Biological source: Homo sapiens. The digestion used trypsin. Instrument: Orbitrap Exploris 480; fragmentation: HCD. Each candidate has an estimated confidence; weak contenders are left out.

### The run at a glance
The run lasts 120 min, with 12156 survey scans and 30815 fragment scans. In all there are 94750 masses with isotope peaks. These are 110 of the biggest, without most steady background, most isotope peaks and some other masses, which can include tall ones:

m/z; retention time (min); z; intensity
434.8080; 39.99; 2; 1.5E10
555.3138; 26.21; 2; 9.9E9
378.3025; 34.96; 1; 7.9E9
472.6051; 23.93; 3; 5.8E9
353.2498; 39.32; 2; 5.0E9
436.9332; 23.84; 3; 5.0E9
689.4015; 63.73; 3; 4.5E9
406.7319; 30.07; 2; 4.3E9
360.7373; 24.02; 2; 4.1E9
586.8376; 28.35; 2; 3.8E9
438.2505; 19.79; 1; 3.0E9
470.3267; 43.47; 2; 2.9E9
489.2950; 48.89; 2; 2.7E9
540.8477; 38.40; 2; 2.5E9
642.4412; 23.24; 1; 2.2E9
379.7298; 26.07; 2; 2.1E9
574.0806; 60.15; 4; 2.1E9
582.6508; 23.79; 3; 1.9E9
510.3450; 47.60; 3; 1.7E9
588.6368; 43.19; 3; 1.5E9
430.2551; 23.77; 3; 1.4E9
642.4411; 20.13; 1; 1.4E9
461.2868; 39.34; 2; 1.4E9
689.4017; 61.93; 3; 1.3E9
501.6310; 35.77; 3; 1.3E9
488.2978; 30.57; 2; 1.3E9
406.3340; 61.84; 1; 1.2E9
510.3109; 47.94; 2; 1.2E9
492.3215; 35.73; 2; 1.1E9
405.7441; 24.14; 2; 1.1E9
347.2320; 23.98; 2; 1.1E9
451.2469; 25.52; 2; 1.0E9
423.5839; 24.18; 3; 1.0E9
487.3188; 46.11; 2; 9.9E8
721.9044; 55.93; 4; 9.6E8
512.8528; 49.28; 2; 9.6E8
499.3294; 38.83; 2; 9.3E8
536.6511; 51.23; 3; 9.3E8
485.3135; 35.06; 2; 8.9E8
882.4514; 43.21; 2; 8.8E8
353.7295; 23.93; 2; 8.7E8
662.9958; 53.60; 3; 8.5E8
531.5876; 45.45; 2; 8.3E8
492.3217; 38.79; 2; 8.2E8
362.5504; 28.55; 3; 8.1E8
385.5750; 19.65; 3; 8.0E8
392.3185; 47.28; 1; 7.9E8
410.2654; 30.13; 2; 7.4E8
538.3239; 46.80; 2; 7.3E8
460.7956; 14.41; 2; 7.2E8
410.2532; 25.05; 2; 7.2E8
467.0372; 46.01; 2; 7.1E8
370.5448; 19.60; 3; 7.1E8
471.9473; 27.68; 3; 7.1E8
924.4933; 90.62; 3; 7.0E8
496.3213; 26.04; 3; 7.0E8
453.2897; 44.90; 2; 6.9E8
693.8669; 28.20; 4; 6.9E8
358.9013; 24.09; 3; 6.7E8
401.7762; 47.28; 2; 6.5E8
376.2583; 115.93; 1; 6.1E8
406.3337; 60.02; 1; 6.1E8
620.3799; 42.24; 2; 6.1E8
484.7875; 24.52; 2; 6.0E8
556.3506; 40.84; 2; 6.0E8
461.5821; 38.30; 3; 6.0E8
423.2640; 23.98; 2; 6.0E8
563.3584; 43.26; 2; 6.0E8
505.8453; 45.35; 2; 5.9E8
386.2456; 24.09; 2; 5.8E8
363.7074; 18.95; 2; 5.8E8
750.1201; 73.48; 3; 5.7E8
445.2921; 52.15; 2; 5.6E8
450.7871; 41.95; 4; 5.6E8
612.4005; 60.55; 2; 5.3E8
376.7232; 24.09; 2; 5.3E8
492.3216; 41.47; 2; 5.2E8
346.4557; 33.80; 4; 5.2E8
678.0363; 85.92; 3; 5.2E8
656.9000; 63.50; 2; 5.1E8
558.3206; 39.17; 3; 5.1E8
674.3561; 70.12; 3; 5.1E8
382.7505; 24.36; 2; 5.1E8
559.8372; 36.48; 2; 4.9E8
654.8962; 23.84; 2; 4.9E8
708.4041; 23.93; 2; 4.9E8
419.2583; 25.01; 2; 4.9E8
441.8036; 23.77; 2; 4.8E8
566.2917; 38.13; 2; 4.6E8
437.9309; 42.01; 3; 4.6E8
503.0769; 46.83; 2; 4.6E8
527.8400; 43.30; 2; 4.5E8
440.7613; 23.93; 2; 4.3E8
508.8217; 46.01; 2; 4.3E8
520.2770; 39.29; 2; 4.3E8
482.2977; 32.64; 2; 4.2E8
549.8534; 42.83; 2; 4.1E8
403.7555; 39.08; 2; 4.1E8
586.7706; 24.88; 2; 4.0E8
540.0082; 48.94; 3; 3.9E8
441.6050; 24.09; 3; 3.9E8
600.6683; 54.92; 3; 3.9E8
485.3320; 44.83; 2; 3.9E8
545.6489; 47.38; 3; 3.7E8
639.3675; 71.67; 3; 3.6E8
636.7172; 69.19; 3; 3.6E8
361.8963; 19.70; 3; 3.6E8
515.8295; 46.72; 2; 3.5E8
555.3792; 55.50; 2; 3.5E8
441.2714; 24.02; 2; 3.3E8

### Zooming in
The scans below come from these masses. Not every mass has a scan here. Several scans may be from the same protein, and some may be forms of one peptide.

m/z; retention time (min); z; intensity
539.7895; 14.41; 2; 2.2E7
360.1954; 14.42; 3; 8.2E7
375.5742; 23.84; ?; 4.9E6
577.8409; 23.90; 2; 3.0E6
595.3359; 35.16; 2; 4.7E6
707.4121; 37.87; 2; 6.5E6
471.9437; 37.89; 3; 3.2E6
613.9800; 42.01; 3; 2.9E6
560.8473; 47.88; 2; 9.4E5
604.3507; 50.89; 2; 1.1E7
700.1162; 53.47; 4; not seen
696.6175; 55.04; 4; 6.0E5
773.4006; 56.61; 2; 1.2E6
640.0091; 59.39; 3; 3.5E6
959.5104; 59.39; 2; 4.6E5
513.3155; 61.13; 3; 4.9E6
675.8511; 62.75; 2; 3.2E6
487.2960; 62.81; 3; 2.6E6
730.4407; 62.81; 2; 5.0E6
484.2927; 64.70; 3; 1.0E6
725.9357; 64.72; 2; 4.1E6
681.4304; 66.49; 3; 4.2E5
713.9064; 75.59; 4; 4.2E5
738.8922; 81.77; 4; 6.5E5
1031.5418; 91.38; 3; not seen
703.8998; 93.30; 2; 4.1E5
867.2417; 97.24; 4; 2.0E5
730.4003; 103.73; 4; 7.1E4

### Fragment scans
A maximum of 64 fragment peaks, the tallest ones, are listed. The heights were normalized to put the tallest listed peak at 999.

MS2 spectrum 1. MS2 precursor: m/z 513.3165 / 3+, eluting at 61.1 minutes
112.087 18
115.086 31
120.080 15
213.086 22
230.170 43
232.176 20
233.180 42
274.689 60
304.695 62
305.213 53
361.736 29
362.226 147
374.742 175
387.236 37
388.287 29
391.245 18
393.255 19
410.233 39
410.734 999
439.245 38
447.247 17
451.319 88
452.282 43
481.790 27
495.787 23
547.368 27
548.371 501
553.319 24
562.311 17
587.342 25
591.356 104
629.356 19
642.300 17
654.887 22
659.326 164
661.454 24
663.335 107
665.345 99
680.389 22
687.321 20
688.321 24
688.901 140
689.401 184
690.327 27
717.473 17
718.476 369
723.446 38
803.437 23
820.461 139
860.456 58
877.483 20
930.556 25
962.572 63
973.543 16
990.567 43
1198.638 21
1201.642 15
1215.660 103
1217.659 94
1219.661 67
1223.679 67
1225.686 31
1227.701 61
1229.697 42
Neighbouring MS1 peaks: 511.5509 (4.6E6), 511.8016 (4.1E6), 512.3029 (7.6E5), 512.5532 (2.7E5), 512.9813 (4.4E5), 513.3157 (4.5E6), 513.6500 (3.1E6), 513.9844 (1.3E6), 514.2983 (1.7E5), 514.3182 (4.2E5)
Interpreted peaks: 112.087 -> imm. R-17 | 120.080 -> imm. F | 213.086 -> int. PD | 274.689 -> y2^2+ | 304.695 -> b2^2+ | 305.213 -> whole tag | 410.734 -> b4^2+ | 439.245 -> b5^2+ | 451.319 -> y1 | 452.282 -> b1 | 495.787 -> b6^2+ | 548.371 -> y2 | 591.356 -> b2-17 | 661.454 -> y3 | 718.476 -> y4 | 803.437 -> b4-17 | 820.461 -> b4 | 860.456 -> b5-17 | 877.483 -> b5 | 930.556 -> y6 | 962.572 -> a6 | 973.543 -> b6-17 | 990.567 -> b6
Best candidate: (tmtpro)-FRPDGLPK(tmtpro)
Reliability: very high, 99%
Lower-ranked matches: n/a

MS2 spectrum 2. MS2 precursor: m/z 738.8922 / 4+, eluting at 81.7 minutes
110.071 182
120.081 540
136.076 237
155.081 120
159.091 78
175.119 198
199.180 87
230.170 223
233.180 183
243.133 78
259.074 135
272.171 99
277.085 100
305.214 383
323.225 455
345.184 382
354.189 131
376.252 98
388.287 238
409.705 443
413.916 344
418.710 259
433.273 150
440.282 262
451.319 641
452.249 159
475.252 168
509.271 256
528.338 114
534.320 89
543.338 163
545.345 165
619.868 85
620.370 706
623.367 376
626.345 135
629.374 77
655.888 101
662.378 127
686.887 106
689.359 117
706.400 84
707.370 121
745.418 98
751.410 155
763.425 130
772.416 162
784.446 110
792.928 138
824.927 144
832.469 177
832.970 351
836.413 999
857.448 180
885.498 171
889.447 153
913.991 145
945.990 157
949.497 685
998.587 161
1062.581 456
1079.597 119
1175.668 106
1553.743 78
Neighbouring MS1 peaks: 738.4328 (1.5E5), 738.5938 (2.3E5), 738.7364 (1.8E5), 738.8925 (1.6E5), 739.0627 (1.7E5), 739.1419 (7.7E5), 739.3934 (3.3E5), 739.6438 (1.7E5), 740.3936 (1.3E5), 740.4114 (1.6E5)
Interpreted peaks: 159.091 -> imm. W | 305.214 -> whole tag | 451.319 -> y1 | 452.249 -> b1 | 509.271 -> b2 | 528.338 -> y4^2+ | 623.367 -> y3 | 689.359 -> b4-18 | 707.370 -> b4 | 772.416 -> b5-64 | 824.927 -> y8^2+ | 836.413 -> b5 | 885.498 -> b6-64 | 889.447 -> y9^2+ | 945.990 -> y10^2+ | 949.497 -> b6 | 998.587 -> b7-64 | 1062.581 -> b7 | 1175.668 -> b8
Best candidate: (tmtpro)-M(ox)GPTELLIEMEDW(diox)K(tmtpro)GDK(tmtpro)
Reliability: low, 45%
Lower-ranked matches: (tmtpro)-M(ox)GPTELLIEM(diox)EDWK(tmtpro)GDK(tmtpro) (low, 40%)
Too few site-determining ions to place the modification firmly.

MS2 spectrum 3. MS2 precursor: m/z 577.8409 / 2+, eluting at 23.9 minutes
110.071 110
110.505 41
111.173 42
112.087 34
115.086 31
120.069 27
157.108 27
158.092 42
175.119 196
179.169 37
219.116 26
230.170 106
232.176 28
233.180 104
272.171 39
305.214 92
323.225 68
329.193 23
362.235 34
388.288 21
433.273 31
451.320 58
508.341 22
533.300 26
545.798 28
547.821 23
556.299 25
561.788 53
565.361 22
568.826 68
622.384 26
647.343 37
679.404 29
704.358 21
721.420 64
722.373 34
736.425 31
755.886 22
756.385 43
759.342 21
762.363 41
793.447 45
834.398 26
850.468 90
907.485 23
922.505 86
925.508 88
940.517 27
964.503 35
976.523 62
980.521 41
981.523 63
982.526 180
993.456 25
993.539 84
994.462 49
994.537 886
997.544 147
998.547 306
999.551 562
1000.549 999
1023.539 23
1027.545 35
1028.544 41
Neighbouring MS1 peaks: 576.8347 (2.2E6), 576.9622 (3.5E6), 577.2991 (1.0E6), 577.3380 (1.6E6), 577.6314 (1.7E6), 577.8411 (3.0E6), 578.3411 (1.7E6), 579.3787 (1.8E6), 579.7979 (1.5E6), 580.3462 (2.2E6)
Interpreted peaks: 305.214 -> whole tag | 362.235 -> b1 | 451.320 -> y1 | 508.341 -> y2 | 533.300 -> b4 | 565.361 -> y3 | 622.384 -> y4 | 647.343 -> b6 | 679.404 -> y5 | 704.358 -> b7 | 736.425 -> y6 | 793.447 -> y7
Best candidate: (tmtpro)-GGGGGGGK(tmtpro)
Reliability: high, 90%
Lower-ranked matches: n/a

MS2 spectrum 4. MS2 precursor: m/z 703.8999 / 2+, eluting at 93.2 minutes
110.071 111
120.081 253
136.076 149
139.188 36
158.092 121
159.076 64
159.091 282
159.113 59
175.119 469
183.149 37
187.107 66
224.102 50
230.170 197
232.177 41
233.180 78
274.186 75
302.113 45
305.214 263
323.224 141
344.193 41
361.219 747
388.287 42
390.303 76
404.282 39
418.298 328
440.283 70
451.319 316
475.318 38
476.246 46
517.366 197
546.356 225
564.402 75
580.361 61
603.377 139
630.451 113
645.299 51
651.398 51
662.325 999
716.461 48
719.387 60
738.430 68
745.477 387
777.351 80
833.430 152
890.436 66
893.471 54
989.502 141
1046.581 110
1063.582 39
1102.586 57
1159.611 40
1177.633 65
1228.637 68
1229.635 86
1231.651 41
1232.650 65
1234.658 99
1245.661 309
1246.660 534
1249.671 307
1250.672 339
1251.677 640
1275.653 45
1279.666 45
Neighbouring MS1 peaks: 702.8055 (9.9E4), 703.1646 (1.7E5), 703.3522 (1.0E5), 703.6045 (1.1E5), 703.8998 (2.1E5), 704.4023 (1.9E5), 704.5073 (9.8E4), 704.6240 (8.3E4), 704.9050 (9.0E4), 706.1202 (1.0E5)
Interpreted peaks: 158.092 -> y1-17 | 159.091 -> imm. W | 159.113 -> int. SV-28 | 175.119 -> y1 | 187.107 -> int. SV | 274.186 -> y2 | 302.113 -> int. DW | 305.214 -> whole tag | 344.193 -> y3-17 | 361.219 -> y3 | 390.303 -> a1 | 418.298 -> b1 | 476.246 -> y4 | 517.366 -> b2 | 630.451 -> b3 | 645.299 -> y5-17 | 662.325 -> y5 | 745.477 -> b4 | 777.351 -> y6 | 890.436 -> y7 | 989.502 -> y8 | 1046.581 -> b6
Best candidate: (tmtpro)-LVLDWDSVR
Reliability: very high, 99%
Lower-ranked matches: n/a

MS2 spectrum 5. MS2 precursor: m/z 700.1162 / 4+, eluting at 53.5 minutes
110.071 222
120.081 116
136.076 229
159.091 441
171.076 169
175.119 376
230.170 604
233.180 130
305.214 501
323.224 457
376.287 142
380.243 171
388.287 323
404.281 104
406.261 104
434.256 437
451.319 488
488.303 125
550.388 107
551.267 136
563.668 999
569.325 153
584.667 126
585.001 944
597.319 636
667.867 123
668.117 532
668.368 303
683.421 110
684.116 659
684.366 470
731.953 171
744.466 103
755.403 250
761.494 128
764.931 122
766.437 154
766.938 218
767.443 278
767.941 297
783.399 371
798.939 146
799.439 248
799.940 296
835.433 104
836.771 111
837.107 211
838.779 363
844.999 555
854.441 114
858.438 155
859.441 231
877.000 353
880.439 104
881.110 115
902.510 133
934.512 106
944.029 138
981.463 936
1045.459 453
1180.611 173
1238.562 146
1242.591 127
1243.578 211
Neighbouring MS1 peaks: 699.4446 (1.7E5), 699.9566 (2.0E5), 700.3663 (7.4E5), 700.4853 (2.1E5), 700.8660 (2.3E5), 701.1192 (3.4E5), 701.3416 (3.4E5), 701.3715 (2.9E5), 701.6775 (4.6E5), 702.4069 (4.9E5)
Interpreted peaks: 136.076 -> imm. Y | 159.091 -> imm. W | 305.214 -> whole tag | 406.261 -> a1 | 434.256 -> b1 | 451.319 -> y1 | 569.325 -> a2 | 585.001 -> y10^3+ | 597.319 -> b2 | 684.116 -> p-64^4+ | 684.366 -> p-64^4+ iso1 | 744.466 -> y4-17 | 755.403 -> a3 | 761.494 -> y4 | 783.399 -> b3 | 844.999 -> y10-64^2+ | 877.000 -> y10^2+ | 902.510 -> y11-64^2+ | 934.512 -> y11^2+ | 981.463 -> b5-64 | 1045.459 -> b5
Best candidate: (tmtpro)-EYWM(ox)DPEGEM(ox)K(tmtpro)PGRK(tmtpro)
Reliability: very high, 99%
Lower-ranked matches: n/a

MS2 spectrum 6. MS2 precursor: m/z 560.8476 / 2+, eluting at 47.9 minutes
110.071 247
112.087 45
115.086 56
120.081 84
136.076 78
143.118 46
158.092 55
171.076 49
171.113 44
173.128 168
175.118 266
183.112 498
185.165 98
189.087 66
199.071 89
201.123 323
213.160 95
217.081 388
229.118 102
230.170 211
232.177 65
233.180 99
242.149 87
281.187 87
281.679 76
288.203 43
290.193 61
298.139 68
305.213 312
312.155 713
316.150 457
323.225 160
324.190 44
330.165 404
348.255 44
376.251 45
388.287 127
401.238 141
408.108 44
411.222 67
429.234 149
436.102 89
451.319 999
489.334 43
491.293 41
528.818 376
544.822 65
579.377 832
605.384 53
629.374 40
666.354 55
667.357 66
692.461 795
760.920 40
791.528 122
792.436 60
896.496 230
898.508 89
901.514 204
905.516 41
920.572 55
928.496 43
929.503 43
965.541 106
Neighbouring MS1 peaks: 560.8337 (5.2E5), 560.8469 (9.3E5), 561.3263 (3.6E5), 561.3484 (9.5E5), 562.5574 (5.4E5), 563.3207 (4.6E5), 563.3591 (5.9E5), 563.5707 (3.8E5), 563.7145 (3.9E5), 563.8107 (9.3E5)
Interpreted peaks: 173.128 -> a2 | 183.112 -> b2-18 | 185.165 -> int. VL-28 | 189.087 -> int. SE-28 | 199.071 -> int. SE-18 | 201.123 -> b2 | 213.160 -> int. VL | 217.081 -> int. SE | 229.118 -> int. EV | 242.149 -> int. LQ | 298.139 -> int. SEV-18 | 305.213 -> whole tag | 312.155 -> b3-18 | 316.150 -> int. SEV | 330.165 -> b3 | 401.238 -> a4 | 411.222 -> b4-18 | 429.234 -> b4 | 451.319 -> y1 | 579.377 -> y2 | 692.461 -> y3 | 791.528 -> y4 | 920.572 -> y5
Best candidate: ISEVLQK(tmtpro)
Reliability: very high, 98%
Lower-ranked matches: n/a

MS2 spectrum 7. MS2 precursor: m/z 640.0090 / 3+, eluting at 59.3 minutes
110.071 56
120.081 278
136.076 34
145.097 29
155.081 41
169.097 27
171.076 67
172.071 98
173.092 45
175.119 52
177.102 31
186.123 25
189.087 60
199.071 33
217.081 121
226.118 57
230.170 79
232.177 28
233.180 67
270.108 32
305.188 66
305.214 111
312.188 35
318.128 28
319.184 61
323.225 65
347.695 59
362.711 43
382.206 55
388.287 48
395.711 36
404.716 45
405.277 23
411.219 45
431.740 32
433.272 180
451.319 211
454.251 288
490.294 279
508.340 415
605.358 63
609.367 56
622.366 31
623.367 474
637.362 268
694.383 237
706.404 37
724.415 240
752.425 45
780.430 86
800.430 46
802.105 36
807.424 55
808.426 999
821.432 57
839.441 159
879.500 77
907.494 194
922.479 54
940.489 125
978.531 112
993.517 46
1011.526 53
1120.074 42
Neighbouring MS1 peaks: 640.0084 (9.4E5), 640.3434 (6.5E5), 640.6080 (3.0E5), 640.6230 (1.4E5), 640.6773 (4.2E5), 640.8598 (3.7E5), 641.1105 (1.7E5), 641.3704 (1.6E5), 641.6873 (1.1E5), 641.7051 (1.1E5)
Interpreted peaks: 120.081 -> imm. F | 145.097 -> int. AT-28 | 155.081 -> int. AT-18 | 172.071 -> int. GN | 173.092 -> int. AT | 189.087 -> int. TN(deam)-28 | 199.071 -> int. TN(deam)-18 | 217.081 -> int. TN(deam) | 305.214 -> whole tag | 312.188 -> y3^2+ | 318.128 -> int. TN(deam)T | 362.711 -> y4^2+ | 405.277 -> a1 | 411.219 -> y5-18^2+ | 433.272 -> b1 | 451.319 -> y1 | 490.294 -> b2 | 508.340 -> y2 | 605.358 -> y3-18 | 609.367 -> a3 | 623.367 -> y3 | 637.362 -> b3 | 694.383 -> b4 | 706.404 -> y4-18 | 724.415 -> y4 | 780.430 -> a5 | 808.426 -> b5 | 821.432 -> y5-18 | 839.441 -> y5 | 879.500 -> a6 | 907.494 -> b6 | 922.479 -> y6-18 | 940.489 -> y6 | 978.531 -> b7 | 993.517 -> y7-18 | 1011.526 -> y7
Best candidate: (tmtpro)-QGFGNVATN(deam)TDGK(tmtpro)
Reliability: very high, 99%
Lower-ranked matches: n/a

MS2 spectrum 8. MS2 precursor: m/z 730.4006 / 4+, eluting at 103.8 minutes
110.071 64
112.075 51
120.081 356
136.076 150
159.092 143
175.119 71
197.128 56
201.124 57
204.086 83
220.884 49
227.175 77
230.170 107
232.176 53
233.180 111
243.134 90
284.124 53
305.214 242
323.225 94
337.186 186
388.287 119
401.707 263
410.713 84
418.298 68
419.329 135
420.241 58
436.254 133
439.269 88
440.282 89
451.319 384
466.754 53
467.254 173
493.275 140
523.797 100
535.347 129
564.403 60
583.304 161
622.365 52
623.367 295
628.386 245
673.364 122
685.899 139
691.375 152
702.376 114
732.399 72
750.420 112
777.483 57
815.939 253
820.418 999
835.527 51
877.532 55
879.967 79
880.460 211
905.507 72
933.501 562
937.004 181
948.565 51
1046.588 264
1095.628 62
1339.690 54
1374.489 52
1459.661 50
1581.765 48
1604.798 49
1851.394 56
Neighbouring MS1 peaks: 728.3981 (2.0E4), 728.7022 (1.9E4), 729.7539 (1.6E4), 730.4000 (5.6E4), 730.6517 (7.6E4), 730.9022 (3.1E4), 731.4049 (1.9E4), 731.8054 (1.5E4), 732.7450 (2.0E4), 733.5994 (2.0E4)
Interpreted peaks: none made
Best candidate: none found

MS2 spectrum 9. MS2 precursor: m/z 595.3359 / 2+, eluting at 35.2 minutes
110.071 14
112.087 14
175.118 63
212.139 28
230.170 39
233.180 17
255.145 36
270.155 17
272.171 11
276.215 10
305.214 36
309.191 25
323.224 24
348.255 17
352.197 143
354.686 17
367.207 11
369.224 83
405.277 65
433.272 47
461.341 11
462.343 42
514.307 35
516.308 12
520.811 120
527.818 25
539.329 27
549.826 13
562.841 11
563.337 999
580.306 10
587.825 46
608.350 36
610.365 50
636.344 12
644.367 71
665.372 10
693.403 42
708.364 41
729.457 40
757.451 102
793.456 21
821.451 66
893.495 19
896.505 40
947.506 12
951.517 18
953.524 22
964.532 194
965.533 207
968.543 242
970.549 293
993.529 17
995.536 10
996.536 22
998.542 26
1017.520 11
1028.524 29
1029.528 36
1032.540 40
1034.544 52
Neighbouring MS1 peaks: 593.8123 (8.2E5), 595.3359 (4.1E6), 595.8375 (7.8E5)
Interpreted peaks: 112.087 -> imm. R-17 | 175.118 -> y1 | 255.145 -> y2-17 | 272.171 -> y2 | 305.214 -> whole tag | 352.197 -> y3-17 | 369.224 -> y3 | 405.277 -> a1 | 433.272 -> b1 | 516.308 -> b2-64 | 539.329 -> y5 | 563.337 -> p-64^2+ | 580.306 -> b2 | 610.365 -> y6 | 644.367 -> b4-64 | 693.403 -> y7-64 | 708.364 -> b4 | 757.451 -> b5-64 | 793.456 -> a5 | 821.451 -> b5
Best candidate: (tmtpro)-QM(ox)AGLPPR
Reliability: very high, 99%
Lower-ranked matches: n/a

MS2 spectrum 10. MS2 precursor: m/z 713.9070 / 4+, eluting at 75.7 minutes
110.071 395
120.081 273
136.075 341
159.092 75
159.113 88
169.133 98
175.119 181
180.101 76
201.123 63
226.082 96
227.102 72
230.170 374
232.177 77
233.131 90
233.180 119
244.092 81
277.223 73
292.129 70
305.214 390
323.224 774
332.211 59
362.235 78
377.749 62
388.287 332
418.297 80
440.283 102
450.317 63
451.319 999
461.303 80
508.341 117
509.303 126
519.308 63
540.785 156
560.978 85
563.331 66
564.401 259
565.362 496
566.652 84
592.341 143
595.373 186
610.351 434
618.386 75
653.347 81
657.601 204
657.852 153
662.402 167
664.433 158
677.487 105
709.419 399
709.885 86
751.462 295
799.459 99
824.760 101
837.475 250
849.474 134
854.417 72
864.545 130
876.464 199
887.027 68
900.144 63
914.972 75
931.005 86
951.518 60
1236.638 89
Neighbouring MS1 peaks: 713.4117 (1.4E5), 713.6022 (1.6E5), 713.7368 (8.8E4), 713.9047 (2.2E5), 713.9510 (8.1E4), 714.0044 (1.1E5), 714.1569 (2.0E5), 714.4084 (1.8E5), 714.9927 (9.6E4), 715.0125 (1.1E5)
Interpreted peaks: 120.081 -> imm. F | 136.075 -> imm. Y | 201.123 -> int. TV | 226.082 -> int. NE-18 | 244.092 -> int. NE | 292.129 -> int. YQ | 305.214 -> whole tag | 362.235 -> b1 | 451.319 -> y1 | 509.303 -> b2 | 565.362 -> y2 | 592.341 -> b3-18 | 610.351 -> b3 | 618.386 -> int. ANK(tmtpro) | 664.433 -> y3 | 709.419 -> b4 | 751.462 -> y4 | 837.475 -> b5 | 849.474 -> b10^2+ | 864.545 -> y5 | 887.027 -> y10^2+ | 931.005 -> b11^2+ | 951.518 -> b6
Best candidate: (tmtpro)-GFTVQNEANK(tmtpro)YQISVNK(tmtpro)
Reliability: very high, 99%
Lower-ranked matches: n/a

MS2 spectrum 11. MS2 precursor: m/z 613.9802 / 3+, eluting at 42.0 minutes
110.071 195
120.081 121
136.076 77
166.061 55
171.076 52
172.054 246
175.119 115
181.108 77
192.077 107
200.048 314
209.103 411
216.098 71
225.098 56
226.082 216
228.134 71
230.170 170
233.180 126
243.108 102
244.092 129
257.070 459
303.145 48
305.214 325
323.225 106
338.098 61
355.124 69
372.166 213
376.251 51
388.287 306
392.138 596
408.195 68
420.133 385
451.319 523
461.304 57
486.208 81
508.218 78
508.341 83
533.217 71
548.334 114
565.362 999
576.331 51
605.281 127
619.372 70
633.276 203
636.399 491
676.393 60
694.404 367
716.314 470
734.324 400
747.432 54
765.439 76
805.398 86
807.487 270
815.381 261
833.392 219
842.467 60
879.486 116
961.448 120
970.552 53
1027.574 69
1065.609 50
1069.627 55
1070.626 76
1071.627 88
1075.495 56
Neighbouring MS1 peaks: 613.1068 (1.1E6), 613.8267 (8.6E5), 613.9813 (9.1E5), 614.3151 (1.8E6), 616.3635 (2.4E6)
Interpreted peaks: 110.071 -> imm. H | 120.081 -> imm. F | 136.076 -> imm. Y | 181.108 -> a2 | 209.103 -> b2 | 216.098 -> int. NE-28 | 226.082 -> int. NE-18 | 228.134 -> int. VQ | 243.108 -> int. QN | 244.092 -> int. NE | 305.214 -> whole tag | 372.166 -> b3 | 408.195 -> b8-18^2+ | 451.319 -> y1 | 486.208 -> b5 | 548.334 -> y2-17 | 565.362 -> y2 | 605.281 -> a6 | 619.372 -> y3-17 | 633.276 -> b6 | 636.399 -> y3 | 716.314 -> b7-18 | 734.324 -> b7 | 747.432 -> y4-18 | 765.439 -> y4 | 805.398 -> a8 | 815.381 -> b8-18 | 833.392 -> b8 | 879.486 -> y5 | 961.448 -> b9 | 1075.495 -> b10
Best candidate: AHYGGFTVQNEANK(tmtpro)
Reliability: very high, 99%
Lower-ranked matches: n/a

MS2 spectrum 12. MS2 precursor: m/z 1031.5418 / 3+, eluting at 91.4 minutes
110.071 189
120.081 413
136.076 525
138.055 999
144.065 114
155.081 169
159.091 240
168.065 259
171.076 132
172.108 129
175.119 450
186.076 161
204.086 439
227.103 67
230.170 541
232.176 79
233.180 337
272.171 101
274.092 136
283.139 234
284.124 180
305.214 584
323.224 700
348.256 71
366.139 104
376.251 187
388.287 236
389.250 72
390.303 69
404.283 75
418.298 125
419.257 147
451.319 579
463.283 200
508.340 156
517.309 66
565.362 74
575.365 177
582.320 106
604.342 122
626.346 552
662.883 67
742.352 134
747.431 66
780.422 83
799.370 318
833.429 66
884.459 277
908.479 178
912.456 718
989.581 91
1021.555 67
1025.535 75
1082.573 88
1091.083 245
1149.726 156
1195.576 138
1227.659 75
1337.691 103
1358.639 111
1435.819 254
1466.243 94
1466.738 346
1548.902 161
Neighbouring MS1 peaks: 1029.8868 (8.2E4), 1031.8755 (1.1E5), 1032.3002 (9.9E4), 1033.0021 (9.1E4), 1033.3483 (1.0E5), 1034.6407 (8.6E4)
Interpreted peaks: 136.076 -> imm. Y | 159.091 -> imm. W | 175.119 -> y1 | 284.124 -> int. PGE | 305.214 -> whole tag | 389.250 -> y3 | 419.257 -> b1 | 517.309 -> y4 | 575.365 -> y7^2+ | 582.320 -> b2 | 604.342 -> y5 | 742.352 -> b3 | 799.370 -> b4 | 884.459 -> a5 | 912.456 -> b5 | 1025.535 -> p-18^3+ | 1082.573 -> y16-17^2+ | 1091.083 -> y16^2+ | 1149.726 -> y7 | 1195.576 -> b8 | 1337.691 -> y20^2+ | 1358.639 -> b9 | 1435.819 -> y10 | 1548.902 -> y11
Best candidate: (tmtpro)-NYC(cam)GLPGEYWLGNDK(tmtpro)ISQLTR
Reliability: very high, 99%
Lower-ranked matches: n/a

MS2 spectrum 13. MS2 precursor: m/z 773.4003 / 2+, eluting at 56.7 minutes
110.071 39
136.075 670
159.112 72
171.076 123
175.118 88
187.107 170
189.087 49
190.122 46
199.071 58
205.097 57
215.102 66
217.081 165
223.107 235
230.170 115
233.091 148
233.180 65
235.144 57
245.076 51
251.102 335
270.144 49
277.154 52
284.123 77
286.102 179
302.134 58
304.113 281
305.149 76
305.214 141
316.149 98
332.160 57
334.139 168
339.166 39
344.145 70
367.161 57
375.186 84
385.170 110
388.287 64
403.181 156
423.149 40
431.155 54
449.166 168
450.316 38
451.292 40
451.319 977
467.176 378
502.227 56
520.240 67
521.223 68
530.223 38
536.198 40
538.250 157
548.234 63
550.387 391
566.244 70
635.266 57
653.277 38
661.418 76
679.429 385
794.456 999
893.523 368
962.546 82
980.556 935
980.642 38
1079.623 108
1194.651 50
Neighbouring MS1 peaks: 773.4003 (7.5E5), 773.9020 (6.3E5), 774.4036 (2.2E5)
Interpreted peaks: 136.075 -> imm. Y | 159.112 -> int. VS-28 | 171.076 -> int. ST-18 | 187.107 -> int. VS | 189.087 -> int. ST | 199.071 -> int. TD-18 | 215.102 -> int. DV | 217.081 -> int. TD | 223.107 -> a2 | 233.091 -> b2-18 | 245.076 -> int. DE | 251.102 -> b2 | 284.123 -> int. DVS-18 | 286.102 -> int. STD-18 | 302.134 -> int. DVS | 304.113 -> int. STD | 305.214 -> whole tag | 316.149 -> int. TDV | 334.139 -> b3-18 | 344.145 -> int. VDE | 403.181 -> int. STDV | 449.166 -> b4-18 | 451.319 -> y1 | 467.176 -> b4 | 538.250 -> a5 | 548.234 -> b5-18 | 550.387 -> y2 | 566.244 -> b5 | 635.266 -> b6-18 | 653.277 -> b6 | 661.418 -> y3-18 | 679.429 -> y3 | 794.456 -> y4 | 893.523 -> y5 | 962.546 -> y6-18 | 980.556 -> y6 | 1079.623 -> y7 | 1194.651 -> y8
Best candidate: YSTDVSVDEVK(tmtpro)
Reliability: very high, 99%
Lower-ranked matches: n/a

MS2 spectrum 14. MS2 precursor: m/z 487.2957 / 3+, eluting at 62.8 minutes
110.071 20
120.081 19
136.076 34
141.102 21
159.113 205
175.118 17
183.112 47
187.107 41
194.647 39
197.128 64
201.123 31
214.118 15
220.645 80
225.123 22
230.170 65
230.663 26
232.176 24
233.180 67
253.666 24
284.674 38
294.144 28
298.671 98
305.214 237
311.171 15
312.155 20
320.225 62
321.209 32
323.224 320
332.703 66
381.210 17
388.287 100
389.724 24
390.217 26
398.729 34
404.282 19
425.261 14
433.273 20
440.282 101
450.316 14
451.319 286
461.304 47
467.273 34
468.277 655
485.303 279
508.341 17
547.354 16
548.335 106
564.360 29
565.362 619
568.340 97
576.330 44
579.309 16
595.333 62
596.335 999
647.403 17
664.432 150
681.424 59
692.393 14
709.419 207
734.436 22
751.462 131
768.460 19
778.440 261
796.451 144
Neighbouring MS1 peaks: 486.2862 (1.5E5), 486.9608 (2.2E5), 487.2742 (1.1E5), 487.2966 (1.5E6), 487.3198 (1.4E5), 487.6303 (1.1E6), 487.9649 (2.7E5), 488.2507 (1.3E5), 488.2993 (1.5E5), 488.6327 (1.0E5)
Against scan 10, the neutral mass is about 1392.73 Da lighter. Shared peaks include scan 10's y1, y2, y3 and y4.
Interpreted peaks: 136.076 -> imm. Y | 159.113 -> int. SV-28 | 183.112 -> int. IS-18 | 187.107 -> int. SV | 201.123 -> int. IS | 214.118 -> int. VN | 305.214 -> whole tag | 440.282 -> a1 | 451.319 -> y1 | 468.277 -> b1 | 547.354 -> y2-18 | 548.335 -> y2-17 | 565.362 -> y2 | 568.340 -> a2 | 579.309 -> b2-17 | 596.335 -> b2 | 647.403 -> y3-17 | 664.432 -> y3 | 681.424 -> a3 | 692.393 -> b3-17 | 709.419 -> b3 | 734.436 -> y4-17 | 751.462 -> y4 | 768.460 -> a4 | 778.440 -> b4-18 | 796.451 -> b4
Best candidate: (tmtpro)-YQISVNK(tmtpro)
Reliability: very high, 99%
Lower-ranked matches: n/a

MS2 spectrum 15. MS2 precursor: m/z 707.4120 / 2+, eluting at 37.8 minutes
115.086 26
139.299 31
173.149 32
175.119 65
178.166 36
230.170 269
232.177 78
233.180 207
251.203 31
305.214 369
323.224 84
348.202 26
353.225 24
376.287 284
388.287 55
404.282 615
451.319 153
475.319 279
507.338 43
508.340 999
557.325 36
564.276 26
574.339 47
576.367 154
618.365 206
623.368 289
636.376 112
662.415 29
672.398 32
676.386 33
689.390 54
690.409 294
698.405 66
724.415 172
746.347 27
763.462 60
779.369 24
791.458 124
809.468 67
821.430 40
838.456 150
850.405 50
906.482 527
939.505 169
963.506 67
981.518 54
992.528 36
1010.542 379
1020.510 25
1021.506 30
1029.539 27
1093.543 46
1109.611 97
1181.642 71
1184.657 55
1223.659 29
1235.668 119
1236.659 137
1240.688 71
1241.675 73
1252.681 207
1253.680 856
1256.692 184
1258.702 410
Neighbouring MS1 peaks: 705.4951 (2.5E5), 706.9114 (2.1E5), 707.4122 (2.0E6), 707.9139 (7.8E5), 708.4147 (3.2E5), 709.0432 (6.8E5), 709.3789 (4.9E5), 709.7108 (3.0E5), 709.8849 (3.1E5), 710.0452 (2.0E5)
Relative to scan 7, the neutral mass is about 504.20 Da lighter. Shared peaks include scan 7's y1, y2, y3 and y4.
Interpreted peaks: 305.214 -> whole tag | 376.287 -> a1 | 404.282 -> b1 | 451.319 -> y1 | 475.319 -> b2 | 508.340 -> y2 | 576.367 -> b3 | 623.368 -> y3 | 662.415 -> a4 | 672.398 -> b4-18 | 690.409 -> b4 | 698.405 -> p-18^2+ | 724.415 -> y4 | 763.462 -> a5 | 791.458 -> b5 | 821.430 -> y5-17 | 838.456 -> y5 | 906.482 -> b6 | 939.505 -> y6 | 963.506 -> b7 | 992.528 -> y7-18 | 1010.542 -> y7
Best candidate: (tmtpro)-VATNTDGK(tmtpro)
Reliability: very high, 99%
Lower-ranked matches: n/a

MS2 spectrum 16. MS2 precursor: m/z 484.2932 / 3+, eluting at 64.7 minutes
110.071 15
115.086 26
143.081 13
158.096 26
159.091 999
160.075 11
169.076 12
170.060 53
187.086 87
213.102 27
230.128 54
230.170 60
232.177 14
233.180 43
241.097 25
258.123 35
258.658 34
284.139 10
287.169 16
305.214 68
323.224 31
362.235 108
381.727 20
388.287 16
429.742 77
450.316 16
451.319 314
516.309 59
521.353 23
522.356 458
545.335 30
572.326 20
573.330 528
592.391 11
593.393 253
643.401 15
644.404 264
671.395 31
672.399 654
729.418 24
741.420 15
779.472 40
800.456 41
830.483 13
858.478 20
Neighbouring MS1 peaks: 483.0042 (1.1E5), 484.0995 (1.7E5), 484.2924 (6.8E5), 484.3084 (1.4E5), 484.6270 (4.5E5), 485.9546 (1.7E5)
Interpreted peaks: 115.086 -> int. AA-28 | 143.081 -> int. AA | 159.091 -> imm. W | 230.128 -> int. WA-28 | 258.123 -> int. WA | 305.214 -> whole tag | 362.235 -> b1 | 381.727 -> y4-17^2+ | 451.319 -> y1 | 516.309 -> b3 | 522.356 -> y2 | 545.335 -> a4 | 573.330 -> b4 | 593.393 -> y3 | 644.404 -> a5 | 672.399 -> b5 | 779.472 -> y4 | 830.483 -> a6 | 858.478 -> b6
Best candidate: (tmtpro)-GPGGVWAAK(tmtpro)
Reliability: very high, 99%
Lower-ranked matches: n/a

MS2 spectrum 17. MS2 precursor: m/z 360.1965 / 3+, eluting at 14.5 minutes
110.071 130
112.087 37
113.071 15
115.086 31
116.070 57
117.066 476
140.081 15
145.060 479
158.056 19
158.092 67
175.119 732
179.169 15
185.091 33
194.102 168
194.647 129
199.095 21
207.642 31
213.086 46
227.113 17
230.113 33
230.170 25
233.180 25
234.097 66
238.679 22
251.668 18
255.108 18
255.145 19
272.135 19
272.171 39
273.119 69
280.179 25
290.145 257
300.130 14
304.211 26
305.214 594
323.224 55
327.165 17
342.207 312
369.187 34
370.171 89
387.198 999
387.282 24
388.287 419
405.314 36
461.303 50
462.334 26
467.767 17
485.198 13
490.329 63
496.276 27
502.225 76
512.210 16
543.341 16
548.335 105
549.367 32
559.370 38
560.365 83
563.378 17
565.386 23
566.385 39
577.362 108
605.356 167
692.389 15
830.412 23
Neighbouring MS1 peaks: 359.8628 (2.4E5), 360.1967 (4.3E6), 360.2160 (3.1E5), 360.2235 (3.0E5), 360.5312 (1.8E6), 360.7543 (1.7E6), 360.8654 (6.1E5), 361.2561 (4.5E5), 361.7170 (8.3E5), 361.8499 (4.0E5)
Interpreted peaks: 112.087 -> imm. R-17 | 117.066 -> a2 | 145.060 -> b2 | 158.092 -> y1-17 | 175.119 -> y1 | 185.091 -> int. DP-28 | 194.102 -> y3^2+ | 213.086 -> int. DP | 272.135 -> y2-18 | 273.119 -> y2-17 | 280.179 -> b3-18^2+ | 290.145 -> y2 | 305.214 -> whole tag | 369.187 -> y3-18 | 370.171 -> y3-17 | 387.198 -> y3 | 462.334 -> int. GK(tmtpro)-28 | 467.767 -> y5^2+ | 485.198 -> y4-17 | 490.329 -> int. GK(tmtpro) | 496.276 -> y6^2+ | 502.225 -> y4 | 548.335 -> int. K(tmtpro)D | 549.367 -> a3 | 577.362 -> b3 | 605.356 -> int. GK(tmtpro)D | 692.389 -> b4
Best candidate: SGK(tmtpro)DPDR
Reliability: very high, 99%
Lower-ranked matches: n/a

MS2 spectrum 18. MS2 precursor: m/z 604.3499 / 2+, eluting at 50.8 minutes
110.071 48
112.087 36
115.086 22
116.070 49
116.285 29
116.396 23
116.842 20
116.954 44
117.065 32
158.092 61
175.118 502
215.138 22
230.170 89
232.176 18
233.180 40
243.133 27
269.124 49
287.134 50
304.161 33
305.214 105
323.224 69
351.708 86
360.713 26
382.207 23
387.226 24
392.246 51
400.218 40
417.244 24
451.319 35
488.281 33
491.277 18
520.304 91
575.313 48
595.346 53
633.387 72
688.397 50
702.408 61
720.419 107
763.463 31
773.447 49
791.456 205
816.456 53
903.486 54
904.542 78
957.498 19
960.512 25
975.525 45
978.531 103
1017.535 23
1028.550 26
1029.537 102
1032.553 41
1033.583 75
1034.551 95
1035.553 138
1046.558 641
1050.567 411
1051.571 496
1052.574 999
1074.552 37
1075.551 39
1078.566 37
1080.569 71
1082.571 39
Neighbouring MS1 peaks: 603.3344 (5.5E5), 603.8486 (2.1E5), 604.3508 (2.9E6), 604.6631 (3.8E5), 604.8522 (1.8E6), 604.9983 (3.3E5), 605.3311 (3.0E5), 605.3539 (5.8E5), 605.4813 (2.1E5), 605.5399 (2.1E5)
Interpreted peaks: 112.087 -> imm. R-17 | 158.092 -> y1-17 | 175.118 -> y1 | 287.134 -> y2-17 | 304.161 -> y2 | 305.214 -> whole tag | 392.246 -> b1 | 400.218 -> y3-17 | 417.244 -> y3 | 488.281 -> y4 | 520.304 -> b2 | 575.313 -> y5 | 595.346 -> p-18^2+ | 633.387 -> b3 | 688.397 -> y6 | 702.408 -> b4-18 | 720.419 -> b4 | 763.463 -> a5 | 773.447 -> b5-18 | 791.456 -> b5 | 816.456 -> y7 | 904.542 -> b6 | 1033.583 -> b7
Best candidate: (tmtpro)-SQLSALER
Reliability: very high, 99%
Lower-ranked matches: n/a

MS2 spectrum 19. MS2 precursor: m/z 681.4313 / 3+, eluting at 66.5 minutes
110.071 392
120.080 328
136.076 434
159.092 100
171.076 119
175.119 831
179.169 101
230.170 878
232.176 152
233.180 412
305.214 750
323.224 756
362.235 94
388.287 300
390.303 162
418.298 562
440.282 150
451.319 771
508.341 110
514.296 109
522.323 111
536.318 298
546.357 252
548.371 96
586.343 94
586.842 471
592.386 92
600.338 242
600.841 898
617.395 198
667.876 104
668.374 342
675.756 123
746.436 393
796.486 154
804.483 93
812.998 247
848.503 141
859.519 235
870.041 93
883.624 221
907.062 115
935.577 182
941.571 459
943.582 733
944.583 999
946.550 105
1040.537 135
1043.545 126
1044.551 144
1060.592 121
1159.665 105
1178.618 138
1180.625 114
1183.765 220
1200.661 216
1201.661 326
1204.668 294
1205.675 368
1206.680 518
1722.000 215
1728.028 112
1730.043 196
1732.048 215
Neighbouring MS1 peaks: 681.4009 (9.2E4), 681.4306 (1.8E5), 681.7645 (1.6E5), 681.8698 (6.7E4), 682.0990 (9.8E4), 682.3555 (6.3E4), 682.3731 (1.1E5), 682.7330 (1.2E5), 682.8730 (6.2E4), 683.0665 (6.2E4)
Interpreted peaks: 305.214 -> whole tag | 390.303 -> a1 | 418.298 -> b1 | 451.319 -> y1 | 546.357 -> b2 | 592.386 -> y5^2+ | 617.395 -> b3 | 675.756 -> p-17^3+ | 746.436 -> b4 | 796.486 -> b9^2+ | 804.483 -> y9-17^2+ | 812.998 -> y9^2+ | 859.519 -> b5 | 883.624 -> y2 | 946.550 -> b6 | 1060.592 -> b7 | 1159.665 -> b8 | 1183.765 -> y5
Best candidate: (tmtpro)-LQAEISNVK(tmtpro)K(tmtpro)
Reliability: very high, 99%
Lower-ranked matches: n/a

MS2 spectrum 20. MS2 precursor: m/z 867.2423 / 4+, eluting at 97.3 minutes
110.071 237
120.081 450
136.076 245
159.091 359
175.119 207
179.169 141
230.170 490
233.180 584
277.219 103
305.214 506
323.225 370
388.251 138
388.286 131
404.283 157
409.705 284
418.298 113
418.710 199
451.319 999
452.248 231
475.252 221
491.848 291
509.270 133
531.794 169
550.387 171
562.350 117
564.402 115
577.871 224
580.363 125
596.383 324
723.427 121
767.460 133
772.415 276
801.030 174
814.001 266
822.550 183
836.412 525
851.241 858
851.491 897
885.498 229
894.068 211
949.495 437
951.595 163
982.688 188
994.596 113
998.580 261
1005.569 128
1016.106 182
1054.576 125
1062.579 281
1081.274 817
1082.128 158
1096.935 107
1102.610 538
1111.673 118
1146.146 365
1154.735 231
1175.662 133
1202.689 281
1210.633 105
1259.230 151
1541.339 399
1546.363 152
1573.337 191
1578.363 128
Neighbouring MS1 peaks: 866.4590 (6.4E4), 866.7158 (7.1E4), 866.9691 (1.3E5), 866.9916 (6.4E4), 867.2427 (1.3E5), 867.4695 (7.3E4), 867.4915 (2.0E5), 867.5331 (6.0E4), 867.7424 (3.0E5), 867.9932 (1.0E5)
Interpreted peaks: none made
Best candidate: no confident match

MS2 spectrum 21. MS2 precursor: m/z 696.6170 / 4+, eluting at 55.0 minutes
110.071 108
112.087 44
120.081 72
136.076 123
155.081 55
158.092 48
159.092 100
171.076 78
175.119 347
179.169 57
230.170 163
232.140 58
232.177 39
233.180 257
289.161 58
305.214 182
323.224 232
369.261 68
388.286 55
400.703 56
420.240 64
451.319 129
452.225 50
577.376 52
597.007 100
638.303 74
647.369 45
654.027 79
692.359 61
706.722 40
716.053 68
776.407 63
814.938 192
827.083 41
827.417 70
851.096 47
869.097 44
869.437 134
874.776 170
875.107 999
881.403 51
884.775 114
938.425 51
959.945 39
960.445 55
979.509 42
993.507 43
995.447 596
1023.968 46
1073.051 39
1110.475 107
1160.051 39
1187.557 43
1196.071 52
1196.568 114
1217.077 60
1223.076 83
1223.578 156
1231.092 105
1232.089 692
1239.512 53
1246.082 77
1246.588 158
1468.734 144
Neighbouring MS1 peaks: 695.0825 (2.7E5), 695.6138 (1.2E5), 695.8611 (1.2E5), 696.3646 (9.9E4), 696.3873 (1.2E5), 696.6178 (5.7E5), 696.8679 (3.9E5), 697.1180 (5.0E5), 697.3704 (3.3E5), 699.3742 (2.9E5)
Interpreted peaks: 112.087 -> imm. R-17 | 136.076 -> imm. Y | 158.092 -> y1-17 | 159.092 -> imm. W | 175.119 -> y1 | 289.161 -> y2 | 305.214 -> whole tag | 369.261 -> b1^2+ | 452.225 -> y3 | 597.007 -> b7^3+ | 638.303 -> y4 | 654.027 -> b10^3+ | 692.359 -> p-17^4+ | 716.053 -> b11^3+ | 881.403 -> y6 | 938.425 -> y7 | 959.945 -> y13^2+ | 960.445 -> y13^2+ iso1 | 995.447 -> y8 | 1023.968 -> y14^2+ | 1110.475 -> y9 | 1239.512 -> y10
Best candidate: (tmtpro)-K(tmtpro)QC(cam)SK(tmtpro)EDGGGWWYNR
Reliability: very high, 99%
Lower-ranked matches: n/a

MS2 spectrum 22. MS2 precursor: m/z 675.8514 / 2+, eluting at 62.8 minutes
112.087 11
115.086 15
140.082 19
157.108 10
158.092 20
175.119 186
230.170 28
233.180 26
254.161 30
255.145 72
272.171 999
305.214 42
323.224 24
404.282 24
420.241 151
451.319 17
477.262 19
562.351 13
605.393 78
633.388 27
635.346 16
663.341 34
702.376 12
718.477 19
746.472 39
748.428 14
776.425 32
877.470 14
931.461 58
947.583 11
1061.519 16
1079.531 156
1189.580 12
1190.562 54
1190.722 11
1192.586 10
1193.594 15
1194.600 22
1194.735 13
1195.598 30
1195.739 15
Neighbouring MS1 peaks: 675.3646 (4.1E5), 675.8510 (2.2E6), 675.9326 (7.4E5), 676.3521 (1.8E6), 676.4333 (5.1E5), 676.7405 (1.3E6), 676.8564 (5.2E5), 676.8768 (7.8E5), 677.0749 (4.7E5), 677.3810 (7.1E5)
Interpreted peaks: 112.087 -> imm. R-17 | 157.108 -> y1-18 | 158.092 -> y1-17 | 175.119 -> y1 | 254.161 -> y2-18 | 255.145 -> y2-17 | 272.171 -> y2 | 305.214 -> whole tag | 420.241 -> b1 | 477.262 -> b2 | 635.346 -> a3 | 663.341 -> b3 | 748.428 -> a4 | 776.425 -> b4 | 877.470 -> b5 | 931.461 -> y8 | 1061.519 -> b7-18 | 1079.531 -> b7
Best candidate: (tmtpro)-DGWLTSDPR
Reliability: very high, 99%
Lower-ranked matches: n/a

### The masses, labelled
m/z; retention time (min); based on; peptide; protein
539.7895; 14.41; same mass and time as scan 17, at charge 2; SGK(tmtpro)DPDR; SAA4
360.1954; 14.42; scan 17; SGK(tmtpro)DPDR; SAA4
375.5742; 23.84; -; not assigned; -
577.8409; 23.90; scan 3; (tmtpro)-GGGGGGGK(tmtpro); CKAP4 (or a close relative)
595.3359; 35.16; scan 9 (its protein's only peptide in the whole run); (tmtpro)-QM(ox)AGLPPR; MFAP5 (rests on one peptide)
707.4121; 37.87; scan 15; (tmtpro)-VATNTDGK(tmtpro); FGB
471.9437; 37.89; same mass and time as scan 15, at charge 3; (tmtpro)-VATNTDGK(tmtpro); FGB
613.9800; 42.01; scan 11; AHYGGFTVQNEANK(tmtpro); FGB
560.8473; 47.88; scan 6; ISEVLQK(tmtpro); CKAP4
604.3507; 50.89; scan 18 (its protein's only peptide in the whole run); (tmtpro)-SQLSALER; ANGPTL4 (rests on one peptide)
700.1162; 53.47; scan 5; (tmtpro)-EYWM(ox)DPEGEM(ox)K(tmtpro)PGRK(tmtpro); SUB1
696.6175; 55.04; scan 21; (tmtpro)-K(tmtpro)QC(cam)SK(tmtpro)EDGGGWWYNR; FGB
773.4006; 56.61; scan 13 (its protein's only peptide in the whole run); YSTDVSVDEVK(tmtpro); GLUD1 (or a close relative) (rests on one peptide)
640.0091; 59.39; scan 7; (tmtpro)-QGFGNVATN(deam)TDGK(tmtpro); FGB
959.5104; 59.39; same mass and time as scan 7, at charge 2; (tmtpro)-QGFGNVATN(deam)TDGK(tmtpro); FGB
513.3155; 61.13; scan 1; (tmtpro)-FRPDGLPK(tmtpro); SAA4
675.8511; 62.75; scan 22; (tmtpro)-DGWLTSDPR; FGB
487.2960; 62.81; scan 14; (tmtpro)-YQISVNK(tmtpro); FGB
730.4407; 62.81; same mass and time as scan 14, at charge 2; (tmtpro)-YQISVNK(tmtpro); FGB
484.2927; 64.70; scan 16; (tmtpro)-GPGGVWAAK(tmtpro); SAA4
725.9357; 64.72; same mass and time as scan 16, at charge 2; (tmtpro)-GPGGVWAAK(tmtpro); SAA4
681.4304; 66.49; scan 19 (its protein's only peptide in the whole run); (tmtpro)-LQAEISNVK(tmtpro)K(tmtpro); KRT77 (or a close relative), a contaminant (rests on one peptide)
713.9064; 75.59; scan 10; (tmtpro)-GFTVQNEANK(tmtpro)YQISVNK(tmtpro); FGB
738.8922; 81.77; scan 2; (tmtpro)-M(ox)GPTELLIEMEDW(diox)K(tmtpro)GDK(tmtpro) (site uncertain); FGB
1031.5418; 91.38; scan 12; (tmtpro)-NYC(cam)GLPGEYWLGNDK(tmtpro)ISQLTR; FGB
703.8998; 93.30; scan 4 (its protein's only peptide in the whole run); (tmtpro)-LVLDWDSVR; ARHGAP17 (rests on one peptide)
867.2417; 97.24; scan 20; not assigned; -
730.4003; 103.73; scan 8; not assigned; -

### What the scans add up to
- Scans 1, 16 and 17: 3 peptides of Serum amyloid A-4 protein (SAA4, P35542). These scans cover residues 66-74 and 114-128 of its 130 residues.
- Scans 2, 7, 10, 11, 12, 14, 15, 21 and 22: 9 peptides of Fibrinogen beta chain (FGB, P02675). These scans cover residues 301-351, 354-374 and 413-436 of its 491 residues.
- Scans 3 and 6: 2 peptides of Cytoskeleton-associated protein 4 (CKAP4, Q07065). These scans cover residues 71-78 and 200-206 of its 602 residues. 1 of the peptides could also come from a close relative.